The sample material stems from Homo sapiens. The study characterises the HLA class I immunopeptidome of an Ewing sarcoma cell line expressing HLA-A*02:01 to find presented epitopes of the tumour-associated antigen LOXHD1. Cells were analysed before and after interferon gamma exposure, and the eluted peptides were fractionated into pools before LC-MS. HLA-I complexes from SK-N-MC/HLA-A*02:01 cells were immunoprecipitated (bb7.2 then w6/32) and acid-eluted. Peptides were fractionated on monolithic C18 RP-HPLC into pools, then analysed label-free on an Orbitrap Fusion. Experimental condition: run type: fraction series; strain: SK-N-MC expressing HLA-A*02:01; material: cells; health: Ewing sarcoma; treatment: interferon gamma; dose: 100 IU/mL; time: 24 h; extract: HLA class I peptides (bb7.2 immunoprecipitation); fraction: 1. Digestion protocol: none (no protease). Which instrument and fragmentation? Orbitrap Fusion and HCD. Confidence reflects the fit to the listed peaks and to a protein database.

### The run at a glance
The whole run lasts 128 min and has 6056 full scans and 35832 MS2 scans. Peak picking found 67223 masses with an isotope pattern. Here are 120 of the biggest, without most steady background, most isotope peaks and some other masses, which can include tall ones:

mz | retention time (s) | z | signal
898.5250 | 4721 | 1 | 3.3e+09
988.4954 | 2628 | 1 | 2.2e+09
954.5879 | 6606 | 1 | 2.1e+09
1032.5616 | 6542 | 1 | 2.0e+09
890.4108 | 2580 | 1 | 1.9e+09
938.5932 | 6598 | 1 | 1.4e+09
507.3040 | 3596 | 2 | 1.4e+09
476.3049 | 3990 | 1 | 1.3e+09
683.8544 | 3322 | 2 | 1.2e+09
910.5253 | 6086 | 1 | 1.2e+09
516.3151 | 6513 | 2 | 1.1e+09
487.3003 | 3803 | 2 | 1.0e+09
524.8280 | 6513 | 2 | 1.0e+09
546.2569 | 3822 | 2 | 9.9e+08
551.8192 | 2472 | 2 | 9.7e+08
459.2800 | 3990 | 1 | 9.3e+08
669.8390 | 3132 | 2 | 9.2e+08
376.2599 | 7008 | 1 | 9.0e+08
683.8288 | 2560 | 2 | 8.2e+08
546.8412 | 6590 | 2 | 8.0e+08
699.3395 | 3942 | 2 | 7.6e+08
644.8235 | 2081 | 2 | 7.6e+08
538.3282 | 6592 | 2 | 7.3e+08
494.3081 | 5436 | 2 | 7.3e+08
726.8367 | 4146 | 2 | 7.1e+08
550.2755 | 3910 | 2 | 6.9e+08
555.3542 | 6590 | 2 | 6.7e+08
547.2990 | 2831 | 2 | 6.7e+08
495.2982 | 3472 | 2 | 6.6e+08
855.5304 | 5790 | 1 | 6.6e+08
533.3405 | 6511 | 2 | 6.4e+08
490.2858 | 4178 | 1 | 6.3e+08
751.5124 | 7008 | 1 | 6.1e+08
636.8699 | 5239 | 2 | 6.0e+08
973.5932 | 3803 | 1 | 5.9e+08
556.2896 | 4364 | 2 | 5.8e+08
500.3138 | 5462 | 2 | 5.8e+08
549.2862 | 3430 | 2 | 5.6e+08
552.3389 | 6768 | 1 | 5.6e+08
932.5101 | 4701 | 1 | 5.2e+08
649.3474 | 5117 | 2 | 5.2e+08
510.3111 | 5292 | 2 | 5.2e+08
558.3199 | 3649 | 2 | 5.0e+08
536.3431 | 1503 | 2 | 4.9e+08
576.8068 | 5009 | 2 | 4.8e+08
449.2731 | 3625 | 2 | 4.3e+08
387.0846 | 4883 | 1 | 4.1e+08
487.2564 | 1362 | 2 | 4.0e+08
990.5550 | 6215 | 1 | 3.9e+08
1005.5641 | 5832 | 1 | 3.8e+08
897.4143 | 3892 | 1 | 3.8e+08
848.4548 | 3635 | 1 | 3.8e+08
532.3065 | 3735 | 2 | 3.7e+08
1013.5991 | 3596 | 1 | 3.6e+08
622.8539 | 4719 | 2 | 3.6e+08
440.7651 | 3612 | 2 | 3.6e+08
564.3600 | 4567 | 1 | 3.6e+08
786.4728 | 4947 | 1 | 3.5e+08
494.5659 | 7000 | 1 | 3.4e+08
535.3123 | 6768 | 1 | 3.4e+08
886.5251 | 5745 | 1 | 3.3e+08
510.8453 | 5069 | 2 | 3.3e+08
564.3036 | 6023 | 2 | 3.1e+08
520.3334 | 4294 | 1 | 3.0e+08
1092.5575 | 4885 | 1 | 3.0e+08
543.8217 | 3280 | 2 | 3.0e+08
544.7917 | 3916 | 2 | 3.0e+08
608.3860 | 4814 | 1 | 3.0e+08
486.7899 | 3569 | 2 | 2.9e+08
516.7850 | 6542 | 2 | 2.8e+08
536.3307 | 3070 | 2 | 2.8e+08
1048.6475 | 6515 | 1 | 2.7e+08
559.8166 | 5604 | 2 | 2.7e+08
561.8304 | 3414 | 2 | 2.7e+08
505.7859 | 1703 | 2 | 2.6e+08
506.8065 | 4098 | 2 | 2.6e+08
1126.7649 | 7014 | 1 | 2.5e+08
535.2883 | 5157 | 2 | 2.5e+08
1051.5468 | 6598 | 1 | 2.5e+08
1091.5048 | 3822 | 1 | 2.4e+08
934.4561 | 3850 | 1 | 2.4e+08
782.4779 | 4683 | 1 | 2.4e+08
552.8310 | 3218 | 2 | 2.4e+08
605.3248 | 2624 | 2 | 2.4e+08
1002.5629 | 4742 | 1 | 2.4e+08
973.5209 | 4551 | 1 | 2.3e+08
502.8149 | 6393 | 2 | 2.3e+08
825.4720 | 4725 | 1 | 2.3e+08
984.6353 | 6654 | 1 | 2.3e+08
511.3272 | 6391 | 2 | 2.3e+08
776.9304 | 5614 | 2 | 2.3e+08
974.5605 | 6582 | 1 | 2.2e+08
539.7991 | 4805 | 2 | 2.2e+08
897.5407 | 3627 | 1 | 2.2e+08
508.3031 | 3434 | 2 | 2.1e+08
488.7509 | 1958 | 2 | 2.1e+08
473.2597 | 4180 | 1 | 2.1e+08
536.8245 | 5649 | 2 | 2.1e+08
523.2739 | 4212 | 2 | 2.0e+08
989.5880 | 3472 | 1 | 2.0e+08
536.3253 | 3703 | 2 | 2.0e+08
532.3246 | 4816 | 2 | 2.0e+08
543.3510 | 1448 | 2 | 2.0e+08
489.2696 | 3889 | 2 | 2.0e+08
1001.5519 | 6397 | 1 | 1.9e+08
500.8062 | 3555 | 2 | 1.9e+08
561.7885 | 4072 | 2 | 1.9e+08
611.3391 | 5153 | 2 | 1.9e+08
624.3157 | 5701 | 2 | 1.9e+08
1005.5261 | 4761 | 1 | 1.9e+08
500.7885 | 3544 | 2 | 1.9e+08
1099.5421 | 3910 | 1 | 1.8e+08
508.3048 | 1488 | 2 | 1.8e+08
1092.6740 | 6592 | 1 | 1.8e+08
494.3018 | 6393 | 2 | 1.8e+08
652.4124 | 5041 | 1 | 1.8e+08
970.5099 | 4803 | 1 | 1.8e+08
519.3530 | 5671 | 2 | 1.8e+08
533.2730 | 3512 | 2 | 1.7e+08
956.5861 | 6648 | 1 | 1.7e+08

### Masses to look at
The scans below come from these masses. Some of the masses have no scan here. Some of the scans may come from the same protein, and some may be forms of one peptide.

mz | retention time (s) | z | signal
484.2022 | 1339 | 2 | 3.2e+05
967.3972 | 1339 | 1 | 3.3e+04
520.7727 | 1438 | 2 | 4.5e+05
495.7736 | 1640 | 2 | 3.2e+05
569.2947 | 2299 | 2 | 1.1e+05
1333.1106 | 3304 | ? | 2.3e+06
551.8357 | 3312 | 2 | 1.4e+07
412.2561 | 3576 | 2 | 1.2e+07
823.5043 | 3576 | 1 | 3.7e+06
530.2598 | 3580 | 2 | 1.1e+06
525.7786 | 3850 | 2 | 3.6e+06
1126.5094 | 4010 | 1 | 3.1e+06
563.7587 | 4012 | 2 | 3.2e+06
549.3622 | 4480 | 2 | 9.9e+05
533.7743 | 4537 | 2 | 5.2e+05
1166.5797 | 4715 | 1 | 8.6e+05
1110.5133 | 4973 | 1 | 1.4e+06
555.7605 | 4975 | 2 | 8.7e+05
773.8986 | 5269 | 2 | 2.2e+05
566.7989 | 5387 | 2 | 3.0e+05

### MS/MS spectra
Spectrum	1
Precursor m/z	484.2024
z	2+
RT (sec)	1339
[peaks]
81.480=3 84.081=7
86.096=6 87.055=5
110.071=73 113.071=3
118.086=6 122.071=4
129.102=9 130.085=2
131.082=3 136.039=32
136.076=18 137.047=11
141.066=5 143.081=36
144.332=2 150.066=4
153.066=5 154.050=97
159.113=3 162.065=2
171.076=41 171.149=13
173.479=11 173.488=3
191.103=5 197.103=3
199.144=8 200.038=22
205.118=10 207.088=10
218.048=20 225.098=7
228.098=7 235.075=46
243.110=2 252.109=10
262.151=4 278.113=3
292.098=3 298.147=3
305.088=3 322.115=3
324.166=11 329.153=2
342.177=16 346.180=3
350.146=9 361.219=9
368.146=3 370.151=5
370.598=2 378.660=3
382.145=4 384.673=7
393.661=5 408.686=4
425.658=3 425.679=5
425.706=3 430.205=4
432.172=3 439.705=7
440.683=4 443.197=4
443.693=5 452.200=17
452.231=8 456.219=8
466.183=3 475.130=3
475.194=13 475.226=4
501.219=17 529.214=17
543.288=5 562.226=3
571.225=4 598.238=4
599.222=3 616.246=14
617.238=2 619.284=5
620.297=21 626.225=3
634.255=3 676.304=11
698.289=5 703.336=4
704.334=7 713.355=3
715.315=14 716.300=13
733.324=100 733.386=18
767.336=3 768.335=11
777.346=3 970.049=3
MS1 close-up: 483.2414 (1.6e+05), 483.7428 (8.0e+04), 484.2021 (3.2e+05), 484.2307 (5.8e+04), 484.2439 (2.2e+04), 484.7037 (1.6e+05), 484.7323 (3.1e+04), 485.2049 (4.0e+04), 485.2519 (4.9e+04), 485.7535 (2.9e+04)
Call: SM[Oxidation]GGYNHSV (almost certain)
Protein: Protein SSXT (SS18, Q15532)
What each peak is: 118.086 [y1 +V]; 205.118 [y2 +S]; 342.177 [y3 +H]; 456.219 [y4 +N]; 619.284 [y5 +Y]; 676.304 [y6 +G]; 733.324 [y7 +G]; 440.683 [y8++ +M[Oxidation]]; 235.075 [b2 +SM[Oxidation]]; 292.098 [b3 +G]; 626.225 [b6 +GYN]; 382.145 [b7++ +H]; 425.658 [b8++ +S]; 324.166 [y3-H2O]; 715.315 [y7-H2O]; 716.300 [y7-NH3]; 408.686 [y8-CH4SO++]; 432.172 [y8-NH3++]; 171.076 [b2-CH4SO]; 228.098 [b3-CH4SO]; 562.226 [b6-CH4SO]; 452.200 [precursor-CH4SO++]; 475.194 [precursor-H2O++]; 278.113 [internal GGY]; 87.055 [Imm-N]; 110.071 [Imm-H]; 136.076 [Imm-Y]

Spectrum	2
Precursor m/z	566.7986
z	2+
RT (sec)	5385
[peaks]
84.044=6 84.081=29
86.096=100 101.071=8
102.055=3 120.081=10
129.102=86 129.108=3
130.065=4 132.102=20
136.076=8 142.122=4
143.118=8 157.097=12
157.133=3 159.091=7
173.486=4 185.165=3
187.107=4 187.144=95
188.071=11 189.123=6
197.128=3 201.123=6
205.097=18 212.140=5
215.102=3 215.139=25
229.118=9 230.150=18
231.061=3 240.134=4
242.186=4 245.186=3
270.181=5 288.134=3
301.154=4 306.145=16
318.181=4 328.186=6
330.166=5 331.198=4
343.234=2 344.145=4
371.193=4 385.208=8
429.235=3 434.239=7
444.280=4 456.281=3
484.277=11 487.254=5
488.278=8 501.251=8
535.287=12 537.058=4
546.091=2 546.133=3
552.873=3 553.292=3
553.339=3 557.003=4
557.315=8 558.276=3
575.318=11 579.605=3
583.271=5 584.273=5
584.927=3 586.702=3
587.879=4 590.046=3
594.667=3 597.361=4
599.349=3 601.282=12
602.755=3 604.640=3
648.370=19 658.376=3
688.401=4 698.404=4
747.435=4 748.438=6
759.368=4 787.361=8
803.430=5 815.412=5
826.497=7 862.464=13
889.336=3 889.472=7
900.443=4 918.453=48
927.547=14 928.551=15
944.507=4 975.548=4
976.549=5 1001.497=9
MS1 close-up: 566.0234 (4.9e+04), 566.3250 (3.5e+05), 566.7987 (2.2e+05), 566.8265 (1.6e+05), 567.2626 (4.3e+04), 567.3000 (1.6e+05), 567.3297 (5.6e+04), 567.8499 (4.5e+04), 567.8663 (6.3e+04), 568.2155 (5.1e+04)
Call: TLDDIKEWL (almost certain)
Protein: Lupus La protein (SSB, P05455)
What each peak is: 132.102 [y1 +L]; 318.181 [y2 +W]; 575.318 [y4 +KE]; 688.401 [y5 +I]; 803.430 [y6 +D]; 918.453 [y7 +D]; 215.139 [b2 +TL]; 330.166 [b3 +D]; 558.276 [b5 +DI]; 815.412 [b7 +KE]; 1001.497 [b8 +W]; 501.251 [b8++]; 900.443 [y7-H2O]; 197.128 [b2-H2O]; 187.144 [a2]; 344.145 [internal LDD]; 84.044 [Imm-E-H2O]; 84.081 [Imm-K-NH3]; 86.096 [Imm-L/I]; 102.055 [Imm-E]; 159.091 [Imm-W]
Looks chimeric with: GVIDVITKTW [z=2] - 157.097 [b2]; 205.097 [y1]; 270.181 [b3]; 306.145 [y2]; 385.208 [b4]; 434.239 [y3]; 484.277 [b5]; 535.287 [y4]; 597.361 [b6]; 648.370 [y5]; 698.404 [b7]; 747.435 [y6]; 826.497 [b8]; 862.464 [y7]; 927.547 [b9]; 975.548 [y8]

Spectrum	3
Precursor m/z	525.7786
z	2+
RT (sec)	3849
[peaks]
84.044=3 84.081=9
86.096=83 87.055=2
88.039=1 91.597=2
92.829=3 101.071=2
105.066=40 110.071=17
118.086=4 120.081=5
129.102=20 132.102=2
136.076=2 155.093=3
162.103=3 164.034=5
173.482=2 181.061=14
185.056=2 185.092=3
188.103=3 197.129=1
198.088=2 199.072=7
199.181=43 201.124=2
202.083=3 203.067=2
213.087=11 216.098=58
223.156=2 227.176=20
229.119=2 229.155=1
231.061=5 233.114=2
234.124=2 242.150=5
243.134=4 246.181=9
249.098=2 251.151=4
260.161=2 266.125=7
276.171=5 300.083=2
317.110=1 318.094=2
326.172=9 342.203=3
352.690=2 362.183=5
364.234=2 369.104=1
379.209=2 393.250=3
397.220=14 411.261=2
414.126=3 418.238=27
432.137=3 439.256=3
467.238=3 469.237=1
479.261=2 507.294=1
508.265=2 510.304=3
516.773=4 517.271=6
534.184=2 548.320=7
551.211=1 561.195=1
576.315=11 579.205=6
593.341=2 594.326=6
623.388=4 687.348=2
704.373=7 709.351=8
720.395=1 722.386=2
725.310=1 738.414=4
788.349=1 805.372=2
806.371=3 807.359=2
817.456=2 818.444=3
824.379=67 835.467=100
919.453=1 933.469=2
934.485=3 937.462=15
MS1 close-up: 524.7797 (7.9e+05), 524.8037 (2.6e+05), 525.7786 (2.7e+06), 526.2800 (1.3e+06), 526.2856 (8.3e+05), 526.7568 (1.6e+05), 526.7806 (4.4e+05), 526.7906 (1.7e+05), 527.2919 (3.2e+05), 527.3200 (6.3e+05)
Call: LLDDSNFKV (almost certain)
Protein: TOG array regulator of axonemal microtubules protein 1 (TOGARAM1, Q9Y4F4)
What each peak is: 118.086 [y1 +V]; 246.181 [y2 +K]; 393.250 [y3 +F]; 507.294 [y4 +N]; 594.326 [y5 +S]; 709.351 [y6 +D]; 824.379 [y7 +D]; 937.462 [y8 +L]; 469.237 [y8++]; 227.176 [b2 +LL]; 342.203 [b3 +D]; 805.372 [b7]; 933.469 [b8 +K]; 467.238 [b8++]; 229.155 [y2-NH3]; 576.315 [y5-H2O]; 806.371 [y7-H2O]; 807.359 [y7-NH3]; 919.453 [y8-H2O]; 788.349 [b7-NH3]; 199.181 [a2]; 516.773 [precursor-H2O++]; 300.083 [internal DDS-H2O]; 317.110 [internal DSN]; 318.094 [internal DDS]; 432.137 [internal DDSN]; 84.081 [Imm-K-NH3]; 86.096 [Imm-L/I]; 87.055 [Imm-N]; 88.039 [Imm-D]; 120.081 [Imm-F]
Looks chimeric with: SQPDLLHQL [z=2] - 132.102 [y1]; 216.098 [b2]; 260.161 [y2]; 397.220 [y3]; 510.304 [y4]; 623.388 [y5]; 738.414 [y6]; 835.467 [y7]

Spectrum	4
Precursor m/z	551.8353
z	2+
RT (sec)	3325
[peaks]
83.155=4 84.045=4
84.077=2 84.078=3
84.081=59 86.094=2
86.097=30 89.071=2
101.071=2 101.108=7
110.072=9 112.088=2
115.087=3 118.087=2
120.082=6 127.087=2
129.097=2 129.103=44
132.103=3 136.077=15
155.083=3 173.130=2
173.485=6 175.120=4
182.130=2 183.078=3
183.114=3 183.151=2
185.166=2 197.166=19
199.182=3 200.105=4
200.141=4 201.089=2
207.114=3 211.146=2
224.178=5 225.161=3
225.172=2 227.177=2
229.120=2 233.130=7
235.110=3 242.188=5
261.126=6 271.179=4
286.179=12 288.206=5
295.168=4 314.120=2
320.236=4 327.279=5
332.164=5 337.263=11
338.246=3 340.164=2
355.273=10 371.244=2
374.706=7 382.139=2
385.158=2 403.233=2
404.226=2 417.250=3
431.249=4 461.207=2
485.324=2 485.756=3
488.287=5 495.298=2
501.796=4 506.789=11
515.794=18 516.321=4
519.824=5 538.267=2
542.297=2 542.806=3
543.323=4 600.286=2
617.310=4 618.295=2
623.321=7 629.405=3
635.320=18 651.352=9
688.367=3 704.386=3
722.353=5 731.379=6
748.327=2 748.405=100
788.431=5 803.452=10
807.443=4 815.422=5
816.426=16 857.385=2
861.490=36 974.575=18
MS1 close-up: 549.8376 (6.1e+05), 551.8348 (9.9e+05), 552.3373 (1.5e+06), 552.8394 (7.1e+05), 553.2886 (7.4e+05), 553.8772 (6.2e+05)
Call: KLLPYAERL (almost certain)
Protein: Proteasome activator complex subunit 4 (PSME4, Q14997)
What each peak is: 132.103 [y1 +L]; 288.206 [y2 +R]; 417.250 [y3 +E]; 488.287 [y4 +A]; 651.352 [y5 +Y]; 748.405 [y6 +P]; 374.706 [y6++]; 861.490 [y7 +L]; 431.249 [y7++]; 974.575 [y8 +L]; 242.188 [b2 +KL]; 355.273 [b3 +L]; 271.179 [y2-NH3]; 731.379 [y6-NH3]; 224.178 [b2-H2O]; 225.161 [b2-NH3]; 337.263 [b3-H2O]; 338.246 [b3-NH3]; 101.108 [a1]; 327.279 [a3]; 543.323 [precursor-NH3++]; 183.078 [internal AE-H2O]; 183.151 [internal LP-CO]; 199.182 [internal LL-CO]; 201.089 [internal AE]; 207.114 [internal YA-CO]; 211.146 [internal LP]; 227.177 [internal LL]; 233.130 [internal PY-CO]; 235.110 [internal YA]; 261.126 [internal PY]; 332.164 [internal PYA]; 461.207 [internal PYAE]; 617.310 [internal PYAER]; 84.045 [Imm-E-H2O]; 84.081 [Imm-K-NH3]; 86.097 [Imm-L/I]; 112.088 [Imm-R-NH3]; 136.077 [Imm-Y]

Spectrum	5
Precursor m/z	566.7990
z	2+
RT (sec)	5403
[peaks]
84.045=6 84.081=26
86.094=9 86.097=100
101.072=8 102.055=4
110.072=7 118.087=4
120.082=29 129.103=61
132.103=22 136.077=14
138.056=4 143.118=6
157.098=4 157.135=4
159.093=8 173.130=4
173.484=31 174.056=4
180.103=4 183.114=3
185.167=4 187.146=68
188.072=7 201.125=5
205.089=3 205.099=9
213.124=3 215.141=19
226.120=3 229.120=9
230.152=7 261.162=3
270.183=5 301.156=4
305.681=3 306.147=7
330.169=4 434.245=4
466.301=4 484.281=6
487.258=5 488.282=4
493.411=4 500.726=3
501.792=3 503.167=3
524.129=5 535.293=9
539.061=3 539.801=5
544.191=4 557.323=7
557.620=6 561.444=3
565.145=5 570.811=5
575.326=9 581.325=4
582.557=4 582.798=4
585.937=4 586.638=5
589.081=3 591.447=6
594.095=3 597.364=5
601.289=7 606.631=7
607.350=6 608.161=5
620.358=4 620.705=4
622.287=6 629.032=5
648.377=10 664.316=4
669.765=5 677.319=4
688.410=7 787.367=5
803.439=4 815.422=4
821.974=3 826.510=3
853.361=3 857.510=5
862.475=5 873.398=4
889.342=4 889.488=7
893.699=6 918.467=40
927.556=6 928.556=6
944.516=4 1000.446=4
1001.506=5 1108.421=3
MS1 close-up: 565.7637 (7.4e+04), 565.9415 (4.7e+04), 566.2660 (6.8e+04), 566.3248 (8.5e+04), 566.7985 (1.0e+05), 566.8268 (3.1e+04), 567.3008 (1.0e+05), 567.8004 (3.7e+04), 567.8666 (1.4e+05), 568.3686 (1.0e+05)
The same precursor as scan 2 and at about the same time. The peaks in common include that scan's b3, b7, b8, y1, y4, y5, y6 and y7.
Call: TLDDIKEWL (almost certain)
Protein: Lupus La protein (SSB, P05455)
What each peak is: 132.103 [y1 +L]; 575.326 [y4 +KEW]; 688.410 [y5 +I]; 803.439 [y6 +D]; 918.467 [y7 +D]; 215.141 [b2 +TL]; 330.169 [b3 +D]; 815.422 [b7]; 1001.506 [b8 +W]; 187.146 [a2]; 84.045 [Imm-E-H2O]; 84.081 [Imm-K-NH3]; 86.097 [Imm-L/I]; 102.055 [Imm-E]; 159.093 [Imm-W]
Looks chimeric with: GVIDVITKTW [z=2] - 157.098 [b2]; 205.099 [y1]; 270.183 [b3]; 306.147 [y2]; 434.245 [y3]; 484.281 [b5]; 535.293 [y4]; 597.364 [b6]; 648.377 [y5]; 826.510 [b8]; 862.475 [y7]; 927.556 [b9]

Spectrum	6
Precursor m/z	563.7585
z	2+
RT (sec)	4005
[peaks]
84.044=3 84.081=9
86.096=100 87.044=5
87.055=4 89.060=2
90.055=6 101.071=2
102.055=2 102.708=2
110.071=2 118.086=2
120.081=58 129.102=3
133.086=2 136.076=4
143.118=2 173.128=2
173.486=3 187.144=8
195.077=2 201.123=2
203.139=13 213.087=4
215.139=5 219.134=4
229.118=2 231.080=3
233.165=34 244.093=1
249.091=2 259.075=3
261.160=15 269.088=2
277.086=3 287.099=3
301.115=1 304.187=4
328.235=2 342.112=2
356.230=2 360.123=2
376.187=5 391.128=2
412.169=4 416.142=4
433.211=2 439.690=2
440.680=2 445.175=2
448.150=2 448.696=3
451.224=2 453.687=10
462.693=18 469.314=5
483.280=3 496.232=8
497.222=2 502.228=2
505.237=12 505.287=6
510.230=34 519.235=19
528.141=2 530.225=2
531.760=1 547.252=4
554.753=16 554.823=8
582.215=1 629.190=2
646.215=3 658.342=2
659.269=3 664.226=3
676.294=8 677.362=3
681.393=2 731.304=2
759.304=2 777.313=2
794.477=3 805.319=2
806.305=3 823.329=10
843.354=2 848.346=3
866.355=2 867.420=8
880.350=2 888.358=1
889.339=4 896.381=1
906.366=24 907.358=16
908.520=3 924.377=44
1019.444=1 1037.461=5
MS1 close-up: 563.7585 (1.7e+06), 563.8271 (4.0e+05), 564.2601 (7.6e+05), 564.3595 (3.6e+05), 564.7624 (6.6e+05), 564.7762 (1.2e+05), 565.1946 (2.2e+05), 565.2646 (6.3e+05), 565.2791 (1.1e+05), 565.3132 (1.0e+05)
Call: FLDGNEM[Oxidation]TLA (almost certain)
Protein: Chloride intracellular channel protein 4 (CLIC4, Q9Y696)
What each peak is: 90.055 [y1 +A]; 203.139 [y2 +L]; 304.187 [y3 +T]; 451.224 [y4 +M[Oxidation]]; 866.355 [y8]; 261.160 [b2 +FL]; 376.187 [b3 +D]; 433.211 [b4 +G]; 547.252 [b5 +N]; 676.294 [b6 +E]; 823.329 [b7 +M[Oxidation]]; 924.377 [b8 +T]; 1037.461 [b9 +L]; 848.346 [y8-H2O]; 530.225 [b5-NH3]; 659.269 [b6-NH3]; 805.319 [b7-H2O]; 806.305 [b7-NH3]; 906.366 [b8-H2O]; 907.358 [b8-NH3]; 1019.444 [b9-H2O]; 233.165 [a2]; 896.381 [a8]; 531.760 [precursor-CH4SO++]; 554.753 [precursor-H2O++]; 187.144 [internal TL-CO]; 201.123 [internal LD-CO]; 215.139 [internal TL]; 229.118 [internal LD]; 231.080 [internal M[Oxidation]T-H2O]; 244.093 [internal NE]; 249.091 [internal M[Oxidation]T]; 259.075 [internal EM[Oxidation]-H2O]; 277.086 [internal EM[Oxidation]]; 287.099 [internal DGN]; 301.115 [internal GNE]; 391.128 [internal NEM[Oxidation]]; 416.142 [internal DGNE]; 448.150 [internal GNEM[Oxidation]]; 84.044 [Imm-E-H2O]; 86.096 [Imm-L/I]; 87.055 [Imm-N]; 102.055 [Imm-E]; 120.081 [Imm-F]

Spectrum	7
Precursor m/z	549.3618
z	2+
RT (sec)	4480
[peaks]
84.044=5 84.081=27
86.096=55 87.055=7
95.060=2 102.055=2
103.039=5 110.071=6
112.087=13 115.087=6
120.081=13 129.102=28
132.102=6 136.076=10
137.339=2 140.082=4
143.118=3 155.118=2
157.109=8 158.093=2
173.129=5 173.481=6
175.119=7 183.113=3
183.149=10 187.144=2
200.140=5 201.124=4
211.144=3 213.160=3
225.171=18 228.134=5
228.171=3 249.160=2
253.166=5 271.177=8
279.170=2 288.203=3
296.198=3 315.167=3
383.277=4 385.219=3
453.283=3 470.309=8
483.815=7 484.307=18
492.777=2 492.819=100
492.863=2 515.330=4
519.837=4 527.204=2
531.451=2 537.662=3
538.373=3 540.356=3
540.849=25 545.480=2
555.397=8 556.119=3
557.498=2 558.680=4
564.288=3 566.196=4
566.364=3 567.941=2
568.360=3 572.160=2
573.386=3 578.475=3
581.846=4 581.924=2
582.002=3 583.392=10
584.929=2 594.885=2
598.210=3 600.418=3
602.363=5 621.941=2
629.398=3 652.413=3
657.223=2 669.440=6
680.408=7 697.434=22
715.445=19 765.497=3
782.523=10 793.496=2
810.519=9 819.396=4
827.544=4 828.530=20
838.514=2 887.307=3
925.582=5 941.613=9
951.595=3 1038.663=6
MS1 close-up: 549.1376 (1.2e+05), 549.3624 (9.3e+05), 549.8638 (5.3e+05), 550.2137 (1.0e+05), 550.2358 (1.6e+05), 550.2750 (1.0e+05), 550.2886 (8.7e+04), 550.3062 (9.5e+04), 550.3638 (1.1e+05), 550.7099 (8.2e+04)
Call: RLLVTNLRI (almost certain)
Protein: BBSome complex member BBS5 (BBS5, Q8N3I7)
What each peak is: 132.102 [y1 +I]; 288.203 [y2 +R]; 515.330 [y4 +NL]; 715.445 [y6 +VT]; 828.530 [y7 +L]; 941.613 [y8 +L]; 383.277 [b3 +RLL]; 583.392 [b5 +VT]; 697.434 [b6 +N]; 810.519 [b7 +L]; 483.815 [b8++ +R]; 271.177 [y2-NH3]; 253.166 [b2-NH3]; 566.364 [b5-NH3]; 680.408 [b6-NH3]; 793.496 [b7-NH3]; 555.397 [a5]; 669.440 [a6]; 782.523 [a7]; 540.356 [precursor-H2O++]; 540.849 [precursor-NH3++]; 315.167 [internal VTN]; 86.096 [Imm-L/I]; 87.055 [Imm-N]; 112.087 [Imm-R-NH3]

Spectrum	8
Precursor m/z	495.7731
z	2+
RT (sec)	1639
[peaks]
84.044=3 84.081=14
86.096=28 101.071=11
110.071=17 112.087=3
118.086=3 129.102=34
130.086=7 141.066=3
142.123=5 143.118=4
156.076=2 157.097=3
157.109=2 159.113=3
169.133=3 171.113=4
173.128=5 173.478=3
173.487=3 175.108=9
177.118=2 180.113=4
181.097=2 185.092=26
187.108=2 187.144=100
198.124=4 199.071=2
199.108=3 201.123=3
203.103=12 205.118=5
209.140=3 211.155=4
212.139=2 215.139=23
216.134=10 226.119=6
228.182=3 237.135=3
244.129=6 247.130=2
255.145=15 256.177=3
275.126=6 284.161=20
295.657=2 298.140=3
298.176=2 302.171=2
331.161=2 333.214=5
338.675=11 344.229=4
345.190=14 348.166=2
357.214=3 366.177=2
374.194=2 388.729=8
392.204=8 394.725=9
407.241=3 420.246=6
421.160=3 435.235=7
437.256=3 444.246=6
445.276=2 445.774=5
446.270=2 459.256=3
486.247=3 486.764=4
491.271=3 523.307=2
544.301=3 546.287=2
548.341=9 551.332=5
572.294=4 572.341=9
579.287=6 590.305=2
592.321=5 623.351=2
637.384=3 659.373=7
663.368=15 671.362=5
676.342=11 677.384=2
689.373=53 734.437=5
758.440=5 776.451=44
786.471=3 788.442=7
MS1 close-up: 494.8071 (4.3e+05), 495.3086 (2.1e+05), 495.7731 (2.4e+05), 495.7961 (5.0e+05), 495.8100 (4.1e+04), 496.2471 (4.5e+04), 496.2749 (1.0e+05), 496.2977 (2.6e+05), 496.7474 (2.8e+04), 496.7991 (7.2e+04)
Call: TTVPTVHHV (almost certain)
Protein: ERI1 exoribonuclease 2 (ERI2, A8K979)
What each peak is: 118.086 [y1 +V]; 255.145 [y2 +H]; 392.204 [y3 +H]; 491.271 [y4 +V]; 592.321 [y5 +T]; 689.373 [y6 +P]; 345.190 [y6++]; 788.442 [y7 +V]; 394.725 [y7++]; 203.103 [b2 +TT]; 302.171 [b3 +V]; 237.135 [y2-H2O]; 374.194 [y3-H2O]; 671.362 [y6-H2O]; 185.092 [b2-H2O]; 284.161 [b3-H2O]; 175.108 [a2]; 486.764 [precursor-H2O++]; 298.176 [internal TVP]; 435.235 [internal PTVH]; 572.294 [internal PTVHH]; 110.071 [Imm-H]
Looks chimeric with: TIIDKSKSV [z=2] - 205.118 [y2]; 215.139 [b2]; 333.214 [y3]; 420.246 [y4]; 548.341 [y5]; 663.368 [y6]; 776.451 [y7]; 786.471 [b7]

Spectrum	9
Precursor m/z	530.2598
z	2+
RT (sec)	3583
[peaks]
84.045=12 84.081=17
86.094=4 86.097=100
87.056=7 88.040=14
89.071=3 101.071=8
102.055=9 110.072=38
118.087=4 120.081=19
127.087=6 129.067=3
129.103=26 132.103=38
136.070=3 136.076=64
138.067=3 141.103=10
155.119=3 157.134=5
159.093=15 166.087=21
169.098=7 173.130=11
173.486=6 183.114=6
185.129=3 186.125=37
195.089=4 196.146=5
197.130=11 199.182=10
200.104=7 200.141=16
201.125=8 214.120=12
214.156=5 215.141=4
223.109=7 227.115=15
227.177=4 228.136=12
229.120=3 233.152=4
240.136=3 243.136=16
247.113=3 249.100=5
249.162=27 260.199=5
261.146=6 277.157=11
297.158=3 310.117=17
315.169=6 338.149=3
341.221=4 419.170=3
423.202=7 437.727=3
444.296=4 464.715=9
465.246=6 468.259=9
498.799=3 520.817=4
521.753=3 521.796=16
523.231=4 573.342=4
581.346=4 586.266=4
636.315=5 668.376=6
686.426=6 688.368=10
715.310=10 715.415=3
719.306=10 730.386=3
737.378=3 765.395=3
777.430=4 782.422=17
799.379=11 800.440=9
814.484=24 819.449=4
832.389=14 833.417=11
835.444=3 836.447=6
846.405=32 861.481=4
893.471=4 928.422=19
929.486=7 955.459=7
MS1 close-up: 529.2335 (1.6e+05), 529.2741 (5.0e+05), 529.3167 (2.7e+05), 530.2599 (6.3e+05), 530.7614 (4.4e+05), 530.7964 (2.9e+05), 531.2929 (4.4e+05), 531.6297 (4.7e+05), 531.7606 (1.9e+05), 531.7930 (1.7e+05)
Call: NVDGHLYEL (highly likely)
Protein: Ubiquitin carboxyl-terminal hydrolase isozyme L1 (UCHL1, P09936)
What each peak is: 132.103 [y1 +L]; 261.146 [y2 +E]; 846.405 [y7]; 214.120 [b2 +NV]; 523.231 [b5 +DGH]; 636.315 [b6 +L]; 799.379 [b7 +Y]; 928.422 [b8 +E]; 464.715 [b8++]; 243.136 [y2-H2O]; 87.056 [a1]; 186.125 [a2]; 521.753 [precursor-NH3++]; 310.117 [internal DGH]; 423.202 [internal DGHL]; 84.045 [Imm-E-H2O]; 86.097 [Imm-L/I]; 88.040 [Imm-D]; 102.055 [Imm-E]; 110.072 [Imm-H]; 136.076 [Imm-Y]

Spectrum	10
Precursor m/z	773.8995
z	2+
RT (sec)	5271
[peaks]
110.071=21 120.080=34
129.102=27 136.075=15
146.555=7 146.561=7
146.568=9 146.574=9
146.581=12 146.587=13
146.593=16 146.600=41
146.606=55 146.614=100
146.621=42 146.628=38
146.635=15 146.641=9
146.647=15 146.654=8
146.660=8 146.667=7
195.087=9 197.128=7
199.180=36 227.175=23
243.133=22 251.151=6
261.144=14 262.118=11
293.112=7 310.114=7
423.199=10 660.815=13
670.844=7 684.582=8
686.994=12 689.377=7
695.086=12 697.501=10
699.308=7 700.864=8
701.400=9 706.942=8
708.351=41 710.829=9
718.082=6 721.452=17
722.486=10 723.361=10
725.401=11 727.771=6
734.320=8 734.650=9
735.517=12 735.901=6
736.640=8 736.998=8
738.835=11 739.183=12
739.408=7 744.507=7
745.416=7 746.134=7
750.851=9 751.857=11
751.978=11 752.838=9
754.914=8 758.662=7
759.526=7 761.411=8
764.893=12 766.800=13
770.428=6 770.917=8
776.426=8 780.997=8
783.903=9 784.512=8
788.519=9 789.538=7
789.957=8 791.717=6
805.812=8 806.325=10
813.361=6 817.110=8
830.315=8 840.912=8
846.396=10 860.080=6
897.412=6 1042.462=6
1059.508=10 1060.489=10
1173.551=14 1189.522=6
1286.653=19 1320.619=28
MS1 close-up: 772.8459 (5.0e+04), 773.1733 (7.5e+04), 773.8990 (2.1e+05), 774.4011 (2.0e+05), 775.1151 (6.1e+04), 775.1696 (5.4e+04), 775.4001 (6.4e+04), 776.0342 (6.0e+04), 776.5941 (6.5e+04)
Compared with scan 9, the neutral mass is about 487.28 Da heavier. Shared peaks include that scan's y2 and y7. Moved by the same mass, divided by the ion's charge: that scan's b2 to 701.400 (b6 here), b7 to 1286.653 (b11 here), b8++ to 708.351 (b12++ here).
Call: ILFNNVDGHLYEL (highly likely)
Protein: Ubiquitin carboxyl-terminal hydrolase isozyme L1 (UCHL1, P09936)
What each peak is: 261.144 [y2 +EL]; 846.396 [y7]; 1059.508 [y9 +NV]; 1173.551 [y10 +N]; 1320.619 [y11 +F]; 660.815 [y11++]; 227.175 [b2 +IL]; 701.400 [b6]; 1286.653 [b11]; 708.351 [b12++ +E]; 243.133 [y2-H2O]; 199.180 [a2]; 764.893 [precursor-H2O++]; 310.114 [internal DGH]; 423.199 [internal DGHL]; 110.071 [Imm-H]; 120.080 [Imm-F]; 136.075 [Imm-Y]

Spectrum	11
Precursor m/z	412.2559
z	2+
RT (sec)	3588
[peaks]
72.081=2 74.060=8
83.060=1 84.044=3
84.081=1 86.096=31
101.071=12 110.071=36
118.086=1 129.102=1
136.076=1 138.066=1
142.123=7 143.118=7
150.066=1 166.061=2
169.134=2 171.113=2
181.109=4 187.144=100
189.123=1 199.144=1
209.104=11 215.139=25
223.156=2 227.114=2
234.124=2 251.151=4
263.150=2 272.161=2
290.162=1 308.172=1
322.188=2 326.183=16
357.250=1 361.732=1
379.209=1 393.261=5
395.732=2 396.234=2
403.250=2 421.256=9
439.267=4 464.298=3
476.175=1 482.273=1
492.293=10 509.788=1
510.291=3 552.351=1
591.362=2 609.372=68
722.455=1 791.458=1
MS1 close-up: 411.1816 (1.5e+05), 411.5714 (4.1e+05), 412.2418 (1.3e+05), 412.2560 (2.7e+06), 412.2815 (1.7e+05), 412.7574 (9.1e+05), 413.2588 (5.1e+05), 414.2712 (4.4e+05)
Call: TIGLIHAV (almost certain)
Protein: Ubiquitin carboxyl-terminal hydrolase isozyme L1 (UCHL1, P09936)
What each peak is: 118.086 [y1 +V]; 189.123 [y2 +A]; 326.183 [y3 +H]; 439.267 [y4 +I]; 552.351 [y5 +L]; 609.372 [y6 +G]; 722.455 [y7 +I]; 361.732 [y7++]; 215.139 [b2 +TI]; 272.161 [b3 +G]; 171.113 [y2-H2O]; 308.172 [y3-H2O]; 421.256 [y4-H2O]; 74.060 [a1]; 187.144 [a2]; 403.250 [precursor-H2O++]; 181.109 [internal HA-CO]; 209.104 [internal HA]; 223.156 [internal IH-CO]; 251.151 [internal IH]; 322.188 [internal IHA]; 72.081 [Imm-V]; 86.096 [Imm-L/I]; 110.071 [Imm-H]

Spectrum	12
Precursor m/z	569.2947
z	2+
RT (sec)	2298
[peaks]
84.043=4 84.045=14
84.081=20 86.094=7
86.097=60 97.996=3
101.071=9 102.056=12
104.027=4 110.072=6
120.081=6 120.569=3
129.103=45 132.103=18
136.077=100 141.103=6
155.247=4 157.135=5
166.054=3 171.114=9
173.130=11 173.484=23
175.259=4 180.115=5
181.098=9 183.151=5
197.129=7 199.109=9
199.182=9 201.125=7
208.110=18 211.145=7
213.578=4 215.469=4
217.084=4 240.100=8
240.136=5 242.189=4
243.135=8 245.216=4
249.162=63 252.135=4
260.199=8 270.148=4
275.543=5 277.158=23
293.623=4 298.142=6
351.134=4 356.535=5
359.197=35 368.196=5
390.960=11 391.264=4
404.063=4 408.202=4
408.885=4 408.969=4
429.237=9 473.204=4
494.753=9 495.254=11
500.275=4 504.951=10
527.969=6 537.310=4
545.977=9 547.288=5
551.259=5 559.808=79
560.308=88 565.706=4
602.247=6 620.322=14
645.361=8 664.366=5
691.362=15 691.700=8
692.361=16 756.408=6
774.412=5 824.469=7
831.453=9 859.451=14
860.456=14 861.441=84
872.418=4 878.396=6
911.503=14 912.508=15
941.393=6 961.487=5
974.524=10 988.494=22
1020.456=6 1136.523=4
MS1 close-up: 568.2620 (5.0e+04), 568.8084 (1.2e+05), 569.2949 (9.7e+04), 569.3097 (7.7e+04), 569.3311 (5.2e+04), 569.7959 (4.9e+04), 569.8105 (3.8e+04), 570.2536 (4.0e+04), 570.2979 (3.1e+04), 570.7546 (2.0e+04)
Call: YLSEQQEKL (almost certain)
Protein: Protein hinderin (KIAA1328, Q86T90)
What each peak is: 132.103 [y1 +L]; 260.199 [y2 +K]; 645.361 [y5 +QQE]; 774.412 [y6 +E]; 861.441 [y7 +S]; 974.524 [y8 +L]; 277.158 [b2 +YL]; 878.396 [b7]; 242.189 [y2-H2O]; 500.275 [y4-NH3]; 988.494 [b8-H2O]; 249.162 [a2]; 473.204 [internal SEQQ]; 84.045 [Imm-E-H2O]; 84.081 [Imm-K-NH3]; 86.097 [Imm-L/I]; 101.071 [Imm-Q]; 102.056 [Imm-E]; 136.077 [Imm-Y]

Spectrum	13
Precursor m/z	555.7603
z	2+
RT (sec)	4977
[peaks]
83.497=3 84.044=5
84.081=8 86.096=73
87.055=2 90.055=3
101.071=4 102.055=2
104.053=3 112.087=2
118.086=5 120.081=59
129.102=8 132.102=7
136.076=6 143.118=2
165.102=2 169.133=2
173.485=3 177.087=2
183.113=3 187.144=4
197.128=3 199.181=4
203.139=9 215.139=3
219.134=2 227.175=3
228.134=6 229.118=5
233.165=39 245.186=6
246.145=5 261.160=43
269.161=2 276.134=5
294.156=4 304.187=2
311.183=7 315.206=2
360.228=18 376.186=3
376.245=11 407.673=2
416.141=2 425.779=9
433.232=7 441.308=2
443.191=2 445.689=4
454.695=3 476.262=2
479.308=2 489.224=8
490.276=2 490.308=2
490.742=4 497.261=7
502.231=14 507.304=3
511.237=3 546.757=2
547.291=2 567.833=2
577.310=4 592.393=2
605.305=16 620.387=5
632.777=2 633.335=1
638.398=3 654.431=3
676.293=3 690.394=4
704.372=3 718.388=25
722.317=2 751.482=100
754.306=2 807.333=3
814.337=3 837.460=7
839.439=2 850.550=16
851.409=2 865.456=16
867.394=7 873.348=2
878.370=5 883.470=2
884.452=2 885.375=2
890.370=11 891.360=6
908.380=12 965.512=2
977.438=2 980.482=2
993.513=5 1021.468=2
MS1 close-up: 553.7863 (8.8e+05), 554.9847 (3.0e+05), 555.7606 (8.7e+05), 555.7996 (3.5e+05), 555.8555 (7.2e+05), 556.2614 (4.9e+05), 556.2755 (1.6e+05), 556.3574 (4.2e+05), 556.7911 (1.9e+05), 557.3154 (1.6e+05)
Against scan 6, this peptide measures about 16.00 Da lighter. Shared peaks include that scan's b2, b3, b6, y1, y2 and y3. Moved by the same mass: scan 6's b7 to 807.333, b8 to 908.380, b9 to 1021.468.
Call: FLDGNEMTLA (almost certain)
Protein: Chloride intracellular channel protein 4 (CLIC4, Q9Y696)
What each peak is: 90.055 [y1 +A]; 203.139 [y2 +L]; 304.187 [y3 +T]; 261.160 [b2 +FL]; 376.186 [b3 +D]; 676.293 [b6 +GNE]; 807.333 [b7 +M]; 908.380 [b8 +T]; 1021.468 [b9 +L]; 890.370 [b8-H2O]; 891.360 [b8-NH3]; 233.165 [a2]; 546.757 [precursor-H2O++]; 416.141 [internal DGNE]; 84.044 [Imm-E-H2O]; 86.096 [Imm-L/I]; 87.055 [Imm-N]; 102.055 [Imm-E]; 104.053 [Imm-M]; 120.081 [Imm-F]

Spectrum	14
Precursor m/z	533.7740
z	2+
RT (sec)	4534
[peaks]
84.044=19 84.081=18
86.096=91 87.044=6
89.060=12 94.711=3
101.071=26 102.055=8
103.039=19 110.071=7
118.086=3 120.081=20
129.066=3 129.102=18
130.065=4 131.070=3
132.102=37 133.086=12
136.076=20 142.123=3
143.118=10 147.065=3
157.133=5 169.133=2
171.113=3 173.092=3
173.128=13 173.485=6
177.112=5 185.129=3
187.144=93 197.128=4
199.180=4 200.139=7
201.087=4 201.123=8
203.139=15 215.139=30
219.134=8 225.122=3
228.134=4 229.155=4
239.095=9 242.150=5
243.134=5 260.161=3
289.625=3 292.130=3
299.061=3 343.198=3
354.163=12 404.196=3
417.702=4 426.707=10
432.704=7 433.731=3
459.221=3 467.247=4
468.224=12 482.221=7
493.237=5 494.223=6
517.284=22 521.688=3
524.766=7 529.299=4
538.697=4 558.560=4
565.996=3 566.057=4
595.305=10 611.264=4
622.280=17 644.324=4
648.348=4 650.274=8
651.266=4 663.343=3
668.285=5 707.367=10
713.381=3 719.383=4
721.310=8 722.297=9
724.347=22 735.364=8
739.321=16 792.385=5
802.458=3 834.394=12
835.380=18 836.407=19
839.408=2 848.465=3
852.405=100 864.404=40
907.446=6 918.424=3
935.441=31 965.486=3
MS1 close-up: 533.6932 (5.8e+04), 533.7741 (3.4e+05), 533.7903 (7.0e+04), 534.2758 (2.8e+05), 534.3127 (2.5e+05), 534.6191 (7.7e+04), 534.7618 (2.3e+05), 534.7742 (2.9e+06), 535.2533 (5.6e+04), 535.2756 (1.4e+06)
Call: TLQTYQEAL (almost certain)
Protein: Small ribosomal subunit protein mS22 (MRPS22, P82650)
What each peak is: 132.102 [y1 +L]; 203.139 [y2 +A]; 724.347 [y6]; 852.405 [y7 +Q]; 965.486 [y8 +L]; 215.139 [b2 +TL]; 343.198 [b3 +Q]; 735.364 [b6 +TYQ]; 864.404 [b7 +E]; 935.441 [b8 +A]; 185.129 [y2-H2O]; 834.394 [y7-H2O]; 835.380 [y7-NH3]; 197.128 [b2-H2O]; 918.424 [b8-NH3]; 187.144 [a2]; 707.367 [a6]; 836.407 [a7]; 907.446 [a8]; 524.766 [precursor-H2O++]; 173.092 [internal EA-CO]; 201.087 [internal EA]; 242.150 [internal LQ]; 292.130 [internal YQ]; 84.044 [Imm-E-H2O]; 86.096 [Imm-L/I]; 101.071 [Imm-Q]; 102.055 [Imm-E]; 136.076 [Imm-Y]

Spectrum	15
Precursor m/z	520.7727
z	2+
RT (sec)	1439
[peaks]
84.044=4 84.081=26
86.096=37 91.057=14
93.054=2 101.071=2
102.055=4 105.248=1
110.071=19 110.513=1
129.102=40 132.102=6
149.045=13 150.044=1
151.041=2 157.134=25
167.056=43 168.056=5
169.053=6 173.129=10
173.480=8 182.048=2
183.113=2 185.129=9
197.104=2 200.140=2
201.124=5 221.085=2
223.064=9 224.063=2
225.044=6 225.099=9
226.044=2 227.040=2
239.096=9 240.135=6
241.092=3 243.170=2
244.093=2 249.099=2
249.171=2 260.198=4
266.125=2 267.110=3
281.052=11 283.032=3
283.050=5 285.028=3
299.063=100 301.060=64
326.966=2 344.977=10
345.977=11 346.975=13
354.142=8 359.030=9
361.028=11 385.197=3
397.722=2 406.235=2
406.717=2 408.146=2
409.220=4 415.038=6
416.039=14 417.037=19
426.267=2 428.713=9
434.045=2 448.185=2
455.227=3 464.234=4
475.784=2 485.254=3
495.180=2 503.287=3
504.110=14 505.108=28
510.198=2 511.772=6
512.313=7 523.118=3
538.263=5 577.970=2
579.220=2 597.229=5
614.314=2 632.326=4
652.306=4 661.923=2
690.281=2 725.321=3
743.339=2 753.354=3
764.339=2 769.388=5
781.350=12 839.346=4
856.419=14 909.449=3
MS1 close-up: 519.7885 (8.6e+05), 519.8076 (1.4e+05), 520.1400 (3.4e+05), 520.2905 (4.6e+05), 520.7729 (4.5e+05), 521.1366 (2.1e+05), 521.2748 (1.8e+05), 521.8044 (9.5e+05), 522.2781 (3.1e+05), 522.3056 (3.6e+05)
Call: ALSHENEKL (almost certain)
Protein: Optineurin (OPTN, Q96CV9)
What each peak is: 132.102 [y1 +L]; 260.198 [y2 +K]; 503.287 [y4 +NE]; 632.326 [y5 +E]; 769.388 [y6 +H]; 385.197 [y6++]; 856.419 [y7 +S]; 428.713 [y7++]; 485.254 [y8++ +L]; 185.129 [b2 +AL]; 409.220 [b4 +SH]; 538.263 [b5 +E]; 652.306 [b6 +N]; 781.350 [b7 +E]; 909.449 [b8 +K]; 455.227 [b8++]; 243.170 [y2-NH3]; 614.314 [y5-H2O]; 157.134 [a2]; 753.354 [a7]; 511.772 [precursor-H2O++]; 354.142 [internal SHE]; 510.198 [internal HENE]; 84.044 [Imm-E-H2O]; 84.081 [Imm-K-NH3]; 86.096 [Imm-L/I]; 102.055 [Imm-E]; 110.071 [Imm-H]

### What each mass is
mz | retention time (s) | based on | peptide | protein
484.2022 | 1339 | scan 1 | SM[Oxidation]GGYNHSV | SS18
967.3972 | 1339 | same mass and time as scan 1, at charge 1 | SM[Oxidation]GGYNHSV | SS18
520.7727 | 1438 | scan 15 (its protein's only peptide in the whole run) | ALSHENEKL | OPTN (rests on one peptide)
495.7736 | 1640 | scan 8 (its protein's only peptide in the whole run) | TTVPTVHHV | ERI2 (rests on one peptide)
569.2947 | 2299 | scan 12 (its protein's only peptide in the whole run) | YLSEQQEKL | KIAA1328 (rests on one peptide)
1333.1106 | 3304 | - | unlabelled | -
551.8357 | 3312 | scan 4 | KLLPYAERL | PSME4
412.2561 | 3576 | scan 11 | TIGLIHAV | UCHL1
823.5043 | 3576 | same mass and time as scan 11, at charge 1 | TIGLIHAV | UCHL1
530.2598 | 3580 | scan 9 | NVDGHLYEL | UCHL1
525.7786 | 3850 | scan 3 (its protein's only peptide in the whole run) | LLDDSNFKV | TOGARAM1 (rests on one peptide)
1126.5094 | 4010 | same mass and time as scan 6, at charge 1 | FLDGNEM[Oxidation]TLA | CLIC4
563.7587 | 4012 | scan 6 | FLDGNEM[Oxidation]TLA | CLIC4
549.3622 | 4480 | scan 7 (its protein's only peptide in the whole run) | RLLVTNLRI | BBS5 (rests on one peptide)
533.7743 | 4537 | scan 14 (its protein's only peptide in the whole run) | TLQTYQEAL | MRPS22 (rests on one peptide)
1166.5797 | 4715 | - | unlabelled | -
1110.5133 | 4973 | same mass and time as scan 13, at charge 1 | FLDGNEMTLA | CLIC4
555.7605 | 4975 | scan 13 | FLDGNEMTLA | CLIC4
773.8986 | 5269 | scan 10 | ILFNNVDGHLYEL | UCHL1
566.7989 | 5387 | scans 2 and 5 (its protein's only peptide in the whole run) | TLDDIKEWL | SSB (rests on one peptide)

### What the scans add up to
- Scans 9, 10 and 11: 3 peptides of Ubiquitin carboxyl-terminal hydrolase isozyme L1 (UCHL1, P09936). These scans cover residues 92-99 and 163-175 of its 223 residues.